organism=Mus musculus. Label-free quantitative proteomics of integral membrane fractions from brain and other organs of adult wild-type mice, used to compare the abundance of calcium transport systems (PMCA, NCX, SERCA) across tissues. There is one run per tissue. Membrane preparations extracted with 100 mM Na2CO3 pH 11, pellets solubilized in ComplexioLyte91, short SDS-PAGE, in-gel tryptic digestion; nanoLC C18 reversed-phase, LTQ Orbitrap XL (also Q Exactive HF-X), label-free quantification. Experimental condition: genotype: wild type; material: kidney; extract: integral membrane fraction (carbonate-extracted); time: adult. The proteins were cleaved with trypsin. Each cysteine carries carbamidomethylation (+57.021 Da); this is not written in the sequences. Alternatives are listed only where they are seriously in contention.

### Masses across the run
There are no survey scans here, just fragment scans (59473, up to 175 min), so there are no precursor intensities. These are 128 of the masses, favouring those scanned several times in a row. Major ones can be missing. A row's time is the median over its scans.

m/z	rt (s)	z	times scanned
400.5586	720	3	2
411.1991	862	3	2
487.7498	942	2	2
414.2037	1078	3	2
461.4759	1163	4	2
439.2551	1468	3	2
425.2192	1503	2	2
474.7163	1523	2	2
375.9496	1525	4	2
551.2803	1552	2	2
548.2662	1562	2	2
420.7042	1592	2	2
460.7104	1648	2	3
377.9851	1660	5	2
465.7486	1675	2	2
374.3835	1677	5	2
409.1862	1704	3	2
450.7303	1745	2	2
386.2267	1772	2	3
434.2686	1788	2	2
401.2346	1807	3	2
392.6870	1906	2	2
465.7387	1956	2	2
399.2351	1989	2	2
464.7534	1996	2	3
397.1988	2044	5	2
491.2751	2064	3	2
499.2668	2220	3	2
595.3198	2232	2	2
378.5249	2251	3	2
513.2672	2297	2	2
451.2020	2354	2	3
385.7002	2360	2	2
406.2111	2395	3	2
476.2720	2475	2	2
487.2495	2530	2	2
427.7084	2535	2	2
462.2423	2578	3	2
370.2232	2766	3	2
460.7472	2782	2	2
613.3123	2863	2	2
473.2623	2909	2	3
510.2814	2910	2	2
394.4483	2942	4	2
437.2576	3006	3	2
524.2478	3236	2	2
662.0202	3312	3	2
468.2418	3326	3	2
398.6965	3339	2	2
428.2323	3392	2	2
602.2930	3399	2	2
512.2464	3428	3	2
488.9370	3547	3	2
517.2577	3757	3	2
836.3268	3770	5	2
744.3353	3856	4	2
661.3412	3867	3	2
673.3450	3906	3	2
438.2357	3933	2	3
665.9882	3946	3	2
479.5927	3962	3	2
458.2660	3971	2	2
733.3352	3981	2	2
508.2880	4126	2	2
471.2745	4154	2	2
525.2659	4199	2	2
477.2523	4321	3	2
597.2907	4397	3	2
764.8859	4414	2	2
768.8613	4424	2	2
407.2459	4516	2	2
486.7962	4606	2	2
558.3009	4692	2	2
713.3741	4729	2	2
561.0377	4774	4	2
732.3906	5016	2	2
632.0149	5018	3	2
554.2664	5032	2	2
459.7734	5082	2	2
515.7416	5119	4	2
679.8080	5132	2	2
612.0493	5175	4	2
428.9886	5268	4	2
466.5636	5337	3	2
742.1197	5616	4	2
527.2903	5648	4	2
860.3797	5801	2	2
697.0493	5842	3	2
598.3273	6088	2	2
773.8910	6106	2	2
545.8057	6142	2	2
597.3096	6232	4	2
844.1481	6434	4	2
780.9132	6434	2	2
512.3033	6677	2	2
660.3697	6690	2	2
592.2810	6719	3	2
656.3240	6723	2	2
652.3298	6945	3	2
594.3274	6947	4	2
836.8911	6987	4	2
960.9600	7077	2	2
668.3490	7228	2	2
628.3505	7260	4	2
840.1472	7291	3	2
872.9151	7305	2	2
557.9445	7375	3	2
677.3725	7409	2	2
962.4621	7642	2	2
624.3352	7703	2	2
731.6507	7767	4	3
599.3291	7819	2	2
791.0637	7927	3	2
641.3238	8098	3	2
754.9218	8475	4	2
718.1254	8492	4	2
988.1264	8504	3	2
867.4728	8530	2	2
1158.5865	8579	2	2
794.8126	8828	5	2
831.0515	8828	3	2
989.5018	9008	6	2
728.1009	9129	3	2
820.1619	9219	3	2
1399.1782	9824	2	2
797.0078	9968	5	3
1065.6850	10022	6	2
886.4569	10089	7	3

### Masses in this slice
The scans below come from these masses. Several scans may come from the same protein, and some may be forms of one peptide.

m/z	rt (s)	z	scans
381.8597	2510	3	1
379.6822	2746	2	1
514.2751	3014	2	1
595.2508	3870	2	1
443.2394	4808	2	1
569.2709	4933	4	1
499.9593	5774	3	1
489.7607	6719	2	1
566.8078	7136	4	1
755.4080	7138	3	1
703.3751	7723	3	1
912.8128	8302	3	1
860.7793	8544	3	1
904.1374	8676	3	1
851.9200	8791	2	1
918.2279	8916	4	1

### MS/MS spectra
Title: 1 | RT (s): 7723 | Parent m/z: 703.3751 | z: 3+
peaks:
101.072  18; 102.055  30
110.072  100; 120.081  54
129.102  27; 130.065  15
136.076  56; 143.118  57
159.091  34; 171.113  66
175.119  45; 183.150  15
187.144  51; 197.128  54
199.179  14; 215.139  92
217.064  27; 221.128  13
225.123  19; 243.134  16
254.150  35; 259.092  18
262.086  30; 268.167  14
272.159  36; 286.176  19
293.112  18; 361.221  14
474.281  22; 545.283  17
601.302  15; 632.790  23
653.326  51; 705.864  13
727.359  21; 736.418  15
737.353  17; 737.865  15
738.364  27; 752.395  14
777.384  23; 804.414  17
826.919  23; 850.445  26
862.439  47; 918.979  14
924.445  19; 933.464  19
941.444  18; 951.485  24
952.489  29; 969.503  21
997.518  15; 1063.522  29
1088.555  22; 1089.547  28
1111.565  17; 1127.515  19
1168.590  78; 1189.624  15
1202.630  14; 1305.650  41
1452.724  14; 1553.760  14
Assignments:
  175.119 y1
  474.281 y3
  736.418 y5
  850.445 y6
  997.518 y7
  1111.565 y8
  1168.590 y9
  1305.650 y10
  653.326 y10^2+
  1452.724 y11
  1553.760 y12
  777.384 y12^2+
  826.919 y13^2+
  862.439 y14^2+
  918.979 y15^2+
  969.503 y16^2+
  171.113 b2
  272.159 b3
  254.150 b3-H2O
  143.118 a2
  187.144 internal TL-CO
  197.128 internal TL-H2O
  215.139 internal TL
  268.167 internal ATL-H2O
  286.176 internal ATL
  110.072 imm H
  120.081 imm F
  136.076 imm Y
  159.091 imm W
Hits:
* VATLAVTFHGNFNYVWLR 99%
Source protein: Mpv17-like protein (Mpv17l, Q99MS3)

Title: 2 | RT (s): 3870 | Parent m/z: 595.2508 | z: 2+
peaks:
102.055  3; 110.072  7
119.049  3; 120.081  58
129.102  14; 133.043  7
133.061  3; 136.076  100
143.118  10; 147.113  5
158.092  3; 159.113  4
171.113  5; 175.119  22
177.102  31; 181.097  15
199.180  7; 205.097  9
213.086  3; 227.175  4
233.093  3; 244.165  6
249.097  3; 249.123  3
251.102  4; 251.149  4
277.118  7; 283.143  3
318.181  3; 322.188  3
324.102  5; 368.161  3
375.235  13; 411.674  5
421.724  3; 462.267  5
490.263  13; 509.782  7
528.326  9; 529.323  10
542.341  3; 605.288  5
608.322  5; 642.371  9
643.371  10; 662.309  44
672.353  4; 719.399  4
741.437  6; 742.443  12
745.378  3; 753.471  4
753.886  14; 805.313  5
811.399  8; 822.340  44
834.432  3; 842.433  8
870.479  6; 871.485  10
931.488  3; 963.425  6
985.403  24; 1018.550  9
Assignments:
  175.119 y1
  375.235 y3
  490.263 y4
  605.288 y5
  662.309 y6
  822.340 y7
  411.674 y7^2+
  985.403 y8
  205.097 b2
  368.161 b3
  158.092 y1-NH3
  805.313 y7-NH3
  177.102 a2
  324.102 internal YC
  120.081 imm F
  133.043 imm C(cam)
  136.076 imm Y
Hits:
* GFYCGDDSIR 99%
Source protein: Phospholipid phosphatase 2 (Plpp2, Q9DAX2)
Probable second peptide in the scan: GLFEVNPQKR [z=2] - b2 171.113, b3 318.181, y4 528.326, y5 642.371, y6 741.437, y7 870.479

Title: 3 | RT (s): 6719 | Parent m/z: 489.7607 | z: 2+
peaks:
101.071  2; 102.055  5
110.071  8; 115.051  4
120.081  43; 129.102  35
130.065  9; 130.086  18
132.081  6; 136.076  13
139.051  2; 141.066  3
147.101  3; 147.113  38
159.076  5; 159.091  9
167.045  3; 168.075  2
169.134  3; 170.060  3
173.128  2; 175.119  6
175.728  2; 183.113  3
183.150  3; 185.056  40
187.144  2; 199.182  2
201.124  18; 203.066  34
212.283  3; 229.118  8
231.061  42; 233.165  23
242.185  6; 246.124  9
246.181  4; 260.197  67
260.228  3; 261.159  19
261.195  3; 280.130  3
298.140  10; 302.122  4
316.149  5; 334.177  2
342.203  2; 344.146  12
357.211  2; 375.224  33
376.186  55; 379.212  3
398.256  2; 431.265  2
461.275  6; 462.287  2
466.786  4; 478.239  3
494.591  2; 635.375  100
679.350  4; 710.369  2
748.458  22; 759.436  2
Assignments:
  147.113 y1
  260.197 y2
  375.224 y3
  635.375 y5
  748.458 y6
  231.061 b2
  344.146 b3
  129.102 y1-H2O
  130.086 y1-NH3
  242.185 y2-H2O
  357.211 y3-H2O
  203.066 a2
  316.149 a3
  201.124 internal DI-CO
  229.118 internal DI
  233.165 internal IF-CO
  261.159 internal IF
  342.203 internal LDL
  376.186 internal DIF
  120.081 imm F
Hits:
* DDIFLDLK 99%
Source protein: Mpv17-like protein (Mpv17l, Q99MS3)

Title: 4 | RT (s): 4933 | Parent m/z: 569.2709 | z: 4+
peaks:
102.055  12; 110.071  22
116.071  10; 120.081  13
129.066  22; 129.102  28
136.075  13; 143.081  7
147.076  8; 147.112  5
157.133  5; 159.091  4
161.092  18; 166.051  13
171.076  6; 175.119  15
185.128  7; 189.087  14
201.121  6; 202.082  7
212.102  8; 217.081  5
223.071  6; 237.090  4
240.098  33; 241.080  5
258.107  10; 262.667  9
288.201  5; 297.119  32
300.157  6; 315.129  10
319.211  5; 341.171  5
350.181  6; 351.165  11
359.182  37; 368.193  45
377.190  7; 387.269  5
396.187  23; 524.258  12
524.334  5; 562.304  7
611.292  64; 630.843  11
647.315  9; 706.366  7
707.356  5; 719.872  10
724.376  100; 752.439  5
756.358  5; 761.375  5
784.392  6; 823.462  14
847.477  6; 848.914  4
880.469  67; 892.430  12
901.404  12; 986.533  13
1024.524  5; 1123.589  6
Assignments:
  175.119 y1
  288.201 y2
  387.269 y3
  524.334 y4
  262.667 y4^2+
  319.211 y5^2+
  752.439 y6
  823.462 y7
  986.533 y8
  1123.589 y9
  562.304 y9^2+
  719.872 y12^2+
  784.392 y13^2+
  848.914 y14^2+
  892.430 y15^2+
  189.087 b2
  171.076 b2-H2O
  161.092 a2
  102.055 imm E
  110.071 imm H
  136.075 imm Y
Hits:
* TSNSTSEESDLHYADIHVLR 99%
Source protein: Uncharacterized protein C11orf52 homolog (Q9D8L0)

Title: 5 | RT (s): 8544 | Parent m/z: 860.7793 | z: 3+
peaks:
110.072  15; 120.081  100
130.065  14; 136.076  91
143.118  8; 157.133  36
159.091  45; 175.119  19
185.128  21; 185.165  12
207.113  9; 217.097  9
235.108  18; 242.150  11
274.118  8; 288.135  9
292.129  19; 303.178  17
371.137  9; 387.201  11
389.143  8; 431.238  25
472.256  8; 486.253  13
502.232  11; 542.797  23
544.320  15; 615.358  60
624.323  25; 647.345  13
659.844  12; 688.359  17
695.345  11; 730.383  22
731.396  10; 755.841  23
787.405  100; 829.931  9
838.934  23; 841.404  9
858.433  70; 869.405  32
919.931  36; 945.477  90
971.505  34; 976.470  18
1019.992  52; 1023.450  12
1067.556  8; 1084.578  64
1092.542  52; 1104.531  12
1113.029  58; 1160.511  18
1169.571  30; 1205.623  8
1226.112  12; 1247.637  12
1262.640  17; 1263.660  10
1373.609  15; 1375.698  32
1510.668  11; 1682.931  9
Assignments:
  175.119 y1
  303.178 y2
  431.238 y3
  544.320 y4
  615.358 y5
  730.383 y6
  787.405 y7
  858.433 y8
  945.477 y9
  1092.542 y10
  1205.623 y11
  1262.640 y12
  1067.556 y20^2+
  971.505 b8
  1084.578 b9
  1247.637 b10
  1375.698 b12
  841.404 b7-NH3
  157.133 internal AL-CO
  185.128 internal AL
  207.113 internal YA-CO
  235.108 internal YA
  242.150 internal LQ
  292.129 internal YAG
  695.345 internal PWPTNV
  120.081 imm F
  136.076 imm Y
  159.091 imm W
Hits:
* YPWPTNVLLYAGLFSAGDALQQR 98%
Source protein: Mpv17-like protein (Mpv17l, Q99MS3)

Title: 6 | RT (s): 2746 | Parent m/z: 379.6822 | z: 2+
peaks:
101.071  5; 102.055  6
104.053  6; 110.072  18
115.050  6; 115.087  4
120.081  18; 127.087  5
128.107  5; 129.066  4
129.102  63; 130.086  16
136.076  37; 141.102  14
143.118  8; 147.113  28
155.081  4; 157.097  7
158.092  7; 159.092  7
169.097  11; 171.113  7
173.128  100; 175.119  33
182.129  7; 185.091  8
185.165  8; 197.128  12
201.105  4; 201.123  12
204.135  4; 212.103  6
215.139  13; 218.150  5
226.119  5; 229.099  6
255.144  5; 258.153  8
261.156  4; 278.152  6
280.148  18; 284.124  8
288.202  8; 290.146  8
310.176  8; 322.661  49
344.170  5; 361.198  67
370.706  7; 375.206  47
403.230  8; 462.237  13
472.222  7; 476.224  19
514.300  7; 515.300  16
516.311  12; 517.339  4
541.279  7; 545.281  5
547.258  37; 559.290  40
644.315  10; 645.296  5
Assignments:
  175.119 y1
  361.198 y2
  476.224 y3
  547.258 y4
  644.315 y5
  322.661 y5^2+
  115.050 b2
  212.103 b3
  158.092 y1-NH3
  344.170 y2-NH3
  226.119 internal GPA
  284.124 internal PAD
  159.092 imm W
Hits:
* GGPADWR 98%
Source protein: Mpv17-like protein (Mpv17l, Q99MS3)

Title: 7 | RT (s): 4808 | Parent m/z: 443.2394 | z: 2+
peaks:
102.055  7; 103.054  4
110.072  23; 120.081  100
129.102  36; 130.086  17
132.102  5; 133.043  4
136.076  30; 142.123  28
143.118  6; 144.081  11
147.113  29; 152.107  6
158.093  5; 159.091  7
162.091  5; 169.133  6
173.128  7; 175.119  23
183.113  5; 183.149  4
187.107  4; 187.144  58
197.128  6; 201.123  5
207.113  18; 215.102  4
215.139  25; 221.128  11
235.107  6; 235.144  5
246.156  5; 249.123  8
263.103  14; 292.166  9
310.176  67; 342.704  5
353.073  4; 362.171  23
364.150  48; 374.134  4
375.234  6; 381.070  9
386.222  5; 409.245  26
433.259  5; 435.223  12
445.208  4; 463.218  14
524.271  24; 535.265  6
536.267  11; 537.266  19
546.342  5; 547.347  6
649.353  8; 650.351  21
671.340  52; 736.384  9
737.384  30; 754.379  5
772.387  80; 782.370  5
Assignments:
  147.113 y1
  310.176 y2
  409.245 y3
  524.271 y4
  671.340 y5
  772.387 y6
  215.139 b2
  129.102 y1-H2O
  130.086 y1-NH3
  292.166 y2-H2O
  754.379 y6-H2O
  197.128 b2-H2O
  187.144 a2
  187.107 internal DV-CO
  215.102 internal DV
  221.128 internal TF-CO
  235.107 internal FD-CO
  249.123 internal TF
  263.103 internal FD
  362.171 internal FDV
  364.150 internal TFD
  463.218 internal TFDV
  120.081 imm F
  136.076 imm Y
Hits:
* ITFDVYK 99%
Source protein: Lipid transferase CIDEB (Cideb, O70303)

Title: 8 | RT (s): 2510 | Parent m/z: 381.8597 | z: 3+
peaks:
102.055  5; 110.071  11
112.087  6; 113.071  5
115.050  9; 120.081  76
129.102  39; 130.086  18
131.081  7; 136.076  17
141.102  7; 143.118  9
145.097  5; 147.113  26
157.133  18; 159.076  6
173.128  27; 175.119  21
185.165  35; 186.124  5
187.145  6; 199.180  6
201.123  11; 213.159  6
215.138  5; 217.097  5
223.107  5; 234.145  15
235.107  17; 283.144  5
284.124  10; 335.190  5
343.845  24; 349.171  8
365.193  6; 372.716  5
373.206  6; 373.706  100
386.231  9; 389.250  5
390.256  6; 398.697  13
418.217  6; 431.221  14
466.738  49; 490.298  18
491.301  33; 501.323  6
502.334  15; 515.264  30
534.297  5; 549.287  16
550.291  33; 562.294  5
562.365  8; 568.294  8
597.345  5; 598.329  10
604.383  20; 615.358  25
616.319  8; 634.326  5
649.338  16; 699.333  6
Relative to scan 6, the neutral mass is about 385.21 Da heavier. Recurring here: that scan's b2 and y1. Moved by the same mass, divided by the ion's charge: that scan's y5^2+ to 515.264 (y8^2+ here).
Assignments:
  175.119 y1
  373.706 y5^2+
  431.221 y6^2+
  466.738 y7^2+
  515.264 y8^2+
  343.845 y8^3+
  115.050 b2
  365.193 y5-NH3^2+
  284.124 internal PAD
  112.087 imm R-NH3
Hits:
* GGPADWRQTR 99%
Source protein: Mpv17-like protein (Mpv17l, Q99MS3)

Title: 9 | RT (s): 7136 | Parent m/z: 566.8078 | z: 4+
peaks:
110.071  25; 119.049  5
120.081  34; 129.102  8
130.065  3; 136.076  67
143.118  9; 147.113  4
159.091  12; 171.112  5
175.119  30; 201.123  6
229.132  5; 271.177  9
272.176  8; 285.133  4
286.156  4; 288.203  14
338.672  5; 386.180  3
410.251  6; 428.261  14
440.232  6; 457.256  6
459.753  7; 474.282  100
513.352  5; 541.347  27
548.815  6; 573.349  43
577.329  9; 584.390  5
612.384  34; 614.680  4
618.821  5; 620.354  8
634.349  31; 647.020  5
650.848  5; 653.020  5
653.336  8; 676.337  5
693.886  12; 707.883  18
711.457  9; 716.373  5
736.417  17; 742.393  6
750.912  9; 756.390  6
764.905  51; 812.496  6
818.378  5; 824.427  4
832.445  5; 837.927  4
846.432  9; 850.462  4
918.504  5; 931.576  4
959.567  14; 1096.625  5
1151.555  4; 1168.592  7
Relative to scan 1, this peptide measures about 156.10 Da heavier. The peaks in common include scan 1's y1, y3, y5, y6, y9 and y10^2+. Moved by the same mass: scan 1's b3 to 428.261 (b4 here).
Assignments:
  175.119 y1
  288.203 y2
  474.282 y3
  573.349 y4
  736.417 y5
  850.462 y6
  1168.592 y9
  653.336 y10^2+
  428.261 b4
  541.347 b5
  271.177 b5^2+
  612.384 b6
  711.457 b7
  812.496 b8
  959.567 b9
  1096.625 b10
  548.815 b10^2+
  577.329 b11^2+
  634.349 b12^2+
  707.883 b13^2+
  764.905 b14^2+
  846.432 b15^2+
  457.256 y3-NH3
  229.132 y3-NH3^2+
  1151.555 y9-NH3
  120.081 b2-NH3^2+
  410.251 b4-H2O
  756.390 b14-NH3^2+
  837.927 b15-NH3^2+
  513.352 a5
  584.390 a6
  931.576 a9
  143.118 internal VA-CO
  171.112 internal VA
  201.123 internal VT
  285.133 internal FH
  286.156 internal VW
  386.180 internal TFH
  110.071 imm H
  136.076 imm Y
  159.091 imm W
Hits:
* RVATLAVTFHGNFNYVWLR 99%
Source protein: Mpv17-like protein (Mpv17l, Q99MS3)

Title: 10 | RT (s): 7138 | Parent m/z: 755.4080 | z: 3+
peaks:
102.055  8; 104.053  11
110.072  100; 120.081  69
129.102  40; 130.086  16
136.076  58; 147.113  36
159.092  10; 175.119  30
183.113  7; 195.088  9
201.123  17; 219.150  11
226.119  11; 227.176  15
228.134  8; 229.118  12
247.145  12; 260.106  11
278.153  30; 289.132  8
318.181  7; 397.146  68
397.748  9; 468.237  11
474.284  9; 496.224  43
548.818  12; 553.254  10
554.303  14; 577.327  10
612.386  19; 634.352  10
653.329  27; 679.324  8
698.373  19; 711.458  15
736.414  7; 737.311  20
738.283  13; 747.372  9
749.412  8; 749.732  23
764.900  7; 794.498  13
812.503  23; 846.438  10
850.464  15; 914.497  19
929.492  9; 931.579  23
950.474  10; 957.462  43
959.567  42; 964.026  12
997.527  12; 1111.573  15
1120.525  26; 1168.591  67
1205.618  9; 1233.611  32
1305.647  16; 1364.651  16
The same neutral mass as scan 9, at another charge and at about the same time. Shared peaks include scan 9's b14^2+, b15^2+, y1, y3, y5, y6, y9 and y10^2+.
Assignments:
  175.119 y1
  474.284 y3
  736.414 y5
  850.464 y6
  997.527 y7
  1111.573 y8
  1168.591 y9
  1305.647 y10
  653.329 y10^2+
  612.386 b6
  711.458 b7
  812.503 b8
  959.567 b9
  548.818 b10^2+
  577.327 b11^2+
  634.352 b12^2+
  764.900 b14^2+
  846.438 b15^2+
  120.081 b2-NH3^2+
  794.498 b8-H2O
  397.748 b8-H2O^2+
  931.579 a9
  749.412 parent-H2O^3+
  749.732 parent-NH3^3+
  183.113 internal VT-H2O
  195.088 internal HG
  201.123 internal VT
  110.072 imm H
  136.076 imm Y
  159.092 imm W
Hits:
* RVATLAVTFHGNFNYVWLR 99%
Source protein: Mpv17-like protein (Mpv17l, Q99MS3)

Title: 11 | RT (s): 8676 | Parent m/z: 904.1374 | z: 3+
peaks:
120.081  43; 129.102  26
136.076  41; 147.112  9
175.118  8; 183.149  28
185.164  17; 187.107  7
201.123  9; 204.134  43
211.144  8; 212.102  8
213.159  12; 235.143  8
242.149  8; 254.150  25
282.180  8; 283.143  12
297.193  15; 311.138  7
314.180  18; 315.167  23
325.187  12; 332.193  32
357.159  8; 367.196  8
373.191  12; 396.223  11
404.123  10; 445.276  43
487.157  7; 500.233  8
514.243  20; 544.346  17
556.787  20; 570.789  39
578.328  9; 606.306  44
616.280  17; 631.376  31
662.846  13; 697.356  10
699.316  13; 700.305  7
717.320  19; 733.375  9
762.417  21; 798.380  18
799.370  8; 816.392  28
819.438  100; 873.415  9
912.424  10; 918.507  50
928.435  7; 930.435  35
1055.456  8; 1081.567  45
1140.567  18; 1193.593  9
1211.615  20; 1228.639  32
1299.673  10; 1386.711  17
Assignments:
  147.112 y1
  204.134 y2
  332.193 y3
  445.276 y4
  544.346 y5
  631.376 y6
  762.417 y7
  819.438 y8
  918.507 y9
  1081.567 y10
  1228.639 y11
  1299.673 y12
  1386.711 y13
  213.159 b2
  373.191 b3
  616.280 b5
  717.320 b6
  816.392 b7
  873.415 b8
  930.435 b9
  1140.567 b11
  1211.615 b12
  129.102 y1-H2O
  187.107 y2-NH3
  314.180 y3-H2O
  315.167 y3-NH3
  606.306 y11-NH3^2+
  699.316 b6-H2O
  700.305 b6-NH3
  798.380 b7-H2O
  799.370 b7-NH3
  912.424 b9-H2O
  1193.593 b12-H2O
  185.164 a2
  183.149 internal PI-CO
  201.123 internal TV
  211.144 internal PI
  212.102 internal GGP
  242.149 internal LQ
  282.180 internal PIA
  283.143 internal FY-CO
  311.138 internal FY
  325.187 internal GGPI
  404.123 internal CDQ
  120.081 imm F
  136.076 imm Y
Hits:
* VLCDQTVGGPIALSAFYVGMSVLQGK 99%
Source protein: Mpv17-like protein (Mpv17l, Q99MS3)

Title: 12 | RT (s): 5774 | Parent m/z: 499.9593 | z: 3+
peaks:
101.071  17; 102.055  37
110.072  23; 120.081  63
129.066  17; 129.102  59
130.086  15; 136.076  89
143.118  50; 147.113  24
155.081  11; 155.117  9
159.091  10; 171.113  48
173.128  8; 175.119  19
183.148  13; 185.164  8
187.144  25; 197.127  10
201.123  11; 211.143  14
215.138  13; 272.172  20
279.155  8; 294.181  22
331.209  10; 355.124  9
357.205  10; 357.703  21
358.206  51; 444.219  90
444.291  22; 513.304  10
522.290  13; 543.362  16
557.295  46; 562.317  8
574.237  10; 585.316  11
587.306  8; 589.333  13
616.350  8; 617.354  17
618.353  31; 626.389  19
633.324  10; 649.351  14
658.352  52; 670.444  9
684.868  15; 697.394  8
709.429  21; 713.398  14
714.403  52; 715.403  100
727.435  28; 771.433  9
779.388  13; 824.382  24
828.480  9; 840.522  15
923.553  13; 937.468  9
Assignments:
  272.172 y2
  444.219 y4
  557.295 y5
  279.155 y5^2+
  658.352 y6
  771.433 y7
  513.304 b5
  626.389 b6
  727.435 b7
  840.522 b8
  709.429 b7-H2O
  923.553 b9-H2O
Hits:
* KPSLSLTLTLGDRP 99%
Source protein: Phospholipid phosphatase 2 (Plpp2, Q9DAX2)

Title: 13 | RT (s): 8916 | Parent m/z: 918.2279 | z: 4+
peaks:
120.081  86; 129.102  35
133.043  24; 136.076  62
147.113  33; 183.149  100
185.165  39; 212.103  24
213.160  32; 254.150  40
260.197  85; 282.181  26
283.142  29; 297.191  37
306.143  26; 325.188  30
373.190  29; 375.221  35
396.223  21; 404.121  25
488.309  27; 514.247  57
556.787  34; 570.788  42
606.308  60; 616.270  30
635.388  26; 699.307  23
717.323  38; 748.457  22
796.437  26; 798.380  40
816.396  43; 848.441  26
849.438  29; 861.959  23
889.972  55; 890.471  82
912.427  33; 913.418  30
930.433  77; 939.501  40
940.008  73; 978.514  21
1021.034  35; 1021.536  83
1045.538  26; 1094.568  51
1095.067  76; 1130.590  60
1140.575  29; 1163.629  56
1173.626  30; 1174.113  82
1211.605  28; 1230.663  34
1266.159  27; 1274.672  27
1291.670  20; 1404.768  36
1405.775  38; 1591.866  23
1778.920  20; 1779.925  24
Compared with scan 11, the neutral mass is about 959.49 Da heavier. Recurring here: that scan's b3, b5, b6, b7, b9, b11, b12 and y1. Moved by the same mass: scan 11's y2 to 1163.629 (y10 here), y3 to 1291.670 (y11 here), y4 to 1404.768 (y12 here), y8 to 1778.920 (y16 here).
Assignments:
  147.113 y1
  260.197 y2
  375.221 y3
  488.309 y4
  748.457 y6
  978.514 y8
  1163.629 y10
  1291.670 y11
  1404.768 y12
  1778.920 y16
  889.972 y16^2+
  939.501 y17^2+
  1021.034 y18^2+
  1094.568 y19^2+
  1591.866 y30^2+
  213.160 b2
  373.190 b3
  616.270 b5
  717.323 b6
  816.396 b7
  930.433 b9
  1140.575 b11
  1211.605 b12
  129.102 y1-H2O
  1274.672 y11-NH3
  699.307 b6-H2O
  798.380 b7-H2O
  912.427 b9-H2O
  913.418 b9-NH3
  185.165 a2
  212.103 internal GGP
  282.181 internal PIA
  306.143 internal SAF
  325.188 internal GGPI
  404.121 internal CDQ
  120.081 imm F
  133.043 imm C(cam)
  136.076 imm Y
  890.471 y16^2+ M+1
  940.008 y17^2+ M+1
  1021.536 y18^2+ M+1
  1095.067 y19^2+ M+1
  1405.775 y12 M+1
  1779.925 y16 M+1
Hits:
* VLCDQTVGGPIALSAFYVGMSVLQGKDDIFLDLK 99%
Source protein: Mpv17-like protein (Mpv17l, Q99MS3)

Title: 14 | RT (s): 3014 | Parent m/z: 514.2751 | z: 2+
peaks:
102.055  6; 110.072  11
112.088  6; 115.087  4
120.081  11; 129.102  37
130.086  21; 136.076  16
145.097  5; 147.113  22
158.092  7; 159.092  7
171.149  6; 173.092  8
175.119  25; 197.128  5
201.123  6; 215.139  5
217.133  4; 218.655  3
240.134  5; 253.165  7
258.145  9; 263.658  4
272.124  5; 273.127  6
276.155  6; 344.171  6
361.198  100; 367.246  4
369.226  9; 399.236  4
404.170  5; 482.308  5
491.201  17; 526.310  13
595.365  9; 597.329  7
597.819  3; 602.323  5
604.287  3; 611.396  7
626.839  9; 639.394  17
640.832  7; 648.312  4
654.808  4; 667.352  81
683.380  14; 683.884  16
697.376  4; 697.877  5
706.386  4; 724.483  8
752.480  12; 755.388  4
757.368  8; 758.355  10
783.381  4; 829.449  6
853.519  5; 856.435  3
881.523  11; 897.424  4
Assignments:
  175.119 y1
  361.198 y2
  758.355 y7
  667.352 b7
  158.092 y1-NH3
  344.171 y2-NH3
  897.424 y8-NH3
  253.165 b2-NH3
  112.088 imm R-NH3
  159.092 imm W
Hits:
* LRGGPADWR 55%
Source protein: Mpv17-like protein (Mpv17l, Q99MS3), if the peptide is right
Probable second peptide in the scan: TAVCDIPPR [z=2] - b2 173.092, y3 369.226, y4 482.308, y6 757.368, y7 856.435

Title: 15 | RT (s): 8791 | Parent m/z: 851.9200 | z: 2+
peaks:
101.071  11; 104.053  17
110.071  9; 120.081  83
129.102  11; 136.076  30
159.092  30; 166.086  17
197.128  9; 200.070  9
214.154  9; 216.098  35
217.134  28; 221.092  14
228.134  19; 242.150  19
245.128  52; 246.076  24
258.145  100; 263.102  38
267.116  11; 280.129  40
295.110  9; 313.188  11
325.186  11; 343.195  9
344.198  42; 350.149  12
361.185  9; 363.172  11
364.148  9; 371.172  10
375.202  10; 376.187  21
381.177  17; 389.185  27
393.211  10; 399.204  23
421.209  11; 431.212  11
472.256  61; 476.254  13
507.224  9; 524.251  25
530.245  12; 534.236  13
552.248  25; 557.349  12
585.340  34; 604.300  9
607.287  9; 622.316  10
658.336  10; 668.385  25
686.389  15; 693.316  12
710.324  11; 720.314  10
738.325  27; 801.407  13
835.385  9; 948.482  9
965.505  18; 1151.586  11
Assignments:
  166.086 y1
  280.129 y2
  381.177 y3
  622.316 y5
  965.505 y8
  1151.586 y9
  258.145 b3
  389.185 b4
  552.248 b5
  738.325 b6
  835.385 b7
  263.102 y2-NH3
  364.148 y3-NH3
  476.254 y4-H2O
  948.482 y8-NH3
  371.172 b4-H2O
  534.236 b5-H2O
  720.314 b6-H2O
  524.251 a5
  214.154 internal QL-CO
  216.098 internal TN
  217.134 internal PF-CO
  228.134 internal VQ
  242.150 internal QL
  245.128 internal PF
  267.116 internal MY-CO
  295.110 internal MY
  325.186 internal QLT-H2O
  343.195 internal QLT
  344.198 internal PFV
  350.149 internal YW
  375.202 internal FVQ
  472.256 internal PFVQ
  585.340 internal PFVQL
  686.389 internal PFVQLT
  101.071 imm Q
  104.053 imm M
  120.081 imm F
  136.076 imm Y
  159.092 imm W
Hits:
* SGLMYWPFVQLTNF 99%
Source protein: Mpv17-like protein (Mpv17l, Q99MS3)

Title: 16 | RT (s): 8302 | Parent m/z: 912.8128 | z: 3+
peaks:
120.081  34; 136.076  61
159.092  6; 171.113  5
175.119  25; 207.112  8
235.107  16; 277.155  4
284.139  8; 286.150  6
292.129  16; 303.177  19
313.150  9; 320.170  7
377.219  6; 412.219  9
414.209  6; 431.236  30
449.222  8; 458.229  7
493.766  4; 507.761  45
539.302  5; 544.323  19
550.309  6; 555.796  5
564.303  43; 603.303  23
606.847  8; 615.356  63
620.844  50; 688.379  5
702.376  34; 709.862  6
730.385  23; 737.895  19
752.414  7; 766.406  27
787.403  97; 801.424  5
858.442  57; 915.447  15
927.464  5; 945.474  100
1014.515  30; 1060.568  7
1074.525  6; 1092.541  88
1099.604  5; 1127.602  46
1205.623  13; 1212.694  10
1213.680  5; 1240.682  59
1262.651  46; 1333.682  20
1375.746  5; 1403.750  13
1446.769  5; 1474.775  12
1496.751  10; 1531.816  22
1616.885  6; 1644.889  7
Compared with scan 5, this peptide measures about 156.10 Da heavier. Shared peaks include that scan's y5, y6, y7, y8, y9, y10, y11 and y12. Moved by the same mass: scan 5's b8 to 1127.602 (b9 here), b9 to 1240.682 (b10 here), b10 to 1403.750 (b11 here), b12 to 1531.816 (b13 here).
Assignments:
  175.119 y1
  303.177 y2
  431.236 y3
  544.323 y4
  615.356 y5
  730.385 y6
  787.403 y7
  858.442 y8
  945.474 y9
  1092.541 y10
  1205.623 y11
  1262.651 y12
  1333.682 y13
  1496.751 y14
  320.170 b2
  603.303 b4
  915.447 b7
  458.229 b7^2+
  1014.515 b8
  507.761 b8^2+
  1127.602 b9
  564.303 b9^2+
  1240.682 b10
  620.844 b10^2+
  1403.750 b11
  702.376 b11^2+
  1474.775 b12
  737.895 b12^2+
  1531.816 b13
  766.406 b13^2+
  1644.889 b14
  286.150 y2-NH3
  414.209 y3-NH3
  927.464 y9-H2O
  1074.525 y10-H2O
  449.222 b7-H2O^2+
  1099.604 a9
  1212.694 a10
  1375.746 a11
  1616.885 a14
  171.113 internal GL
  207.112 internal YA-CO
  235.107 internal YA
  277.155 internal LY
  284.139 internal PW
  292.129 internal YAG
  313.150 internal PTN
  412.219 internal PTNV
  120.081 imm F
  136.076 imm Y
  159.092 imm W
Hits:
* RYPWPTNVLLYAGLFSAGDALQQR 99%
Source protein: Mpv17-like protein (Mpv17l, Q99MS3)

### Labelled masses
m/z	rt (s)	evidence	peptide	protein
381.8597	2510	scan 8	GGPADWRQTR	Mpv17l
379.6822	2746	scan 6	GGPADWR	Mpv17l
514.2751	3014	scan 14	LRGGPADWR (uncertain)	Mpv17l, if the peptide is right
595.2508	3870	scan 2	GFYCGDDSIR	Plpp2
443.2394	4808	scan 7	ITFDVYK	Cideb
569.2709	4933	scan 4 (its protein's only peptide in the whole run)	TSNSTSEESDLHYADIHVLR	Uncharacterized protein C11orf52 homolog (Q9D8L0) (rests on one peptide)
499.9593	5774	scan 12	KPSLSLTLTLGDRP	Plpp2
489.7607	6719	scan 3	DDIFLDLK	Mpv17l
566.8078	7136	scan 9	RVATLAVTFHGNFNYVWLR	Mpv17l
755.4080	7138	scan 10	RVATLAVTFHGNFNYVWLR	Mpv17l
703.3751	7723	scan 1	VATLAVTFHGNFNYVWLR	Mpv17l
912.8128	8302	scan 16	RYPWPTNVLLYAGLFSAGDALQQR	Mpv17l
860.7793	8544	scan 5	YPWPTNVLLYAGLFSAGDALQQR	Mpv17l
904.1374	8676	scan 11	VLCDQTVGGPIALSAFYVGMSVLQGK	Mpv17l
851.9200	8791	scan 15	SGLMYWPFVQLTNF	Mpv17l
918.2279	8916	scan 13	VLCDQTVGGPIALSAFYVGMSVLQGKDDIFLDLK	Mpv17l

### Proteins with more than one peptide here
- Scans 1, 3, 5, 6, 8, 9, 10, 11, 13, 15 and 16: 10 peptides of Mpv17-like protein (Mpv17l, Q99MS3). These scans cover residues 14-37, 40-68, 86-119 and 128-141 of its 194 residues. Scan 14 may belong here too.
- Scans 2 and 12: 2 peptides of Phospholipid phosphatase 2 (Plpp2, Q9DAX2). These scans cover residues 35-44 and 263-276 of its 276 residues.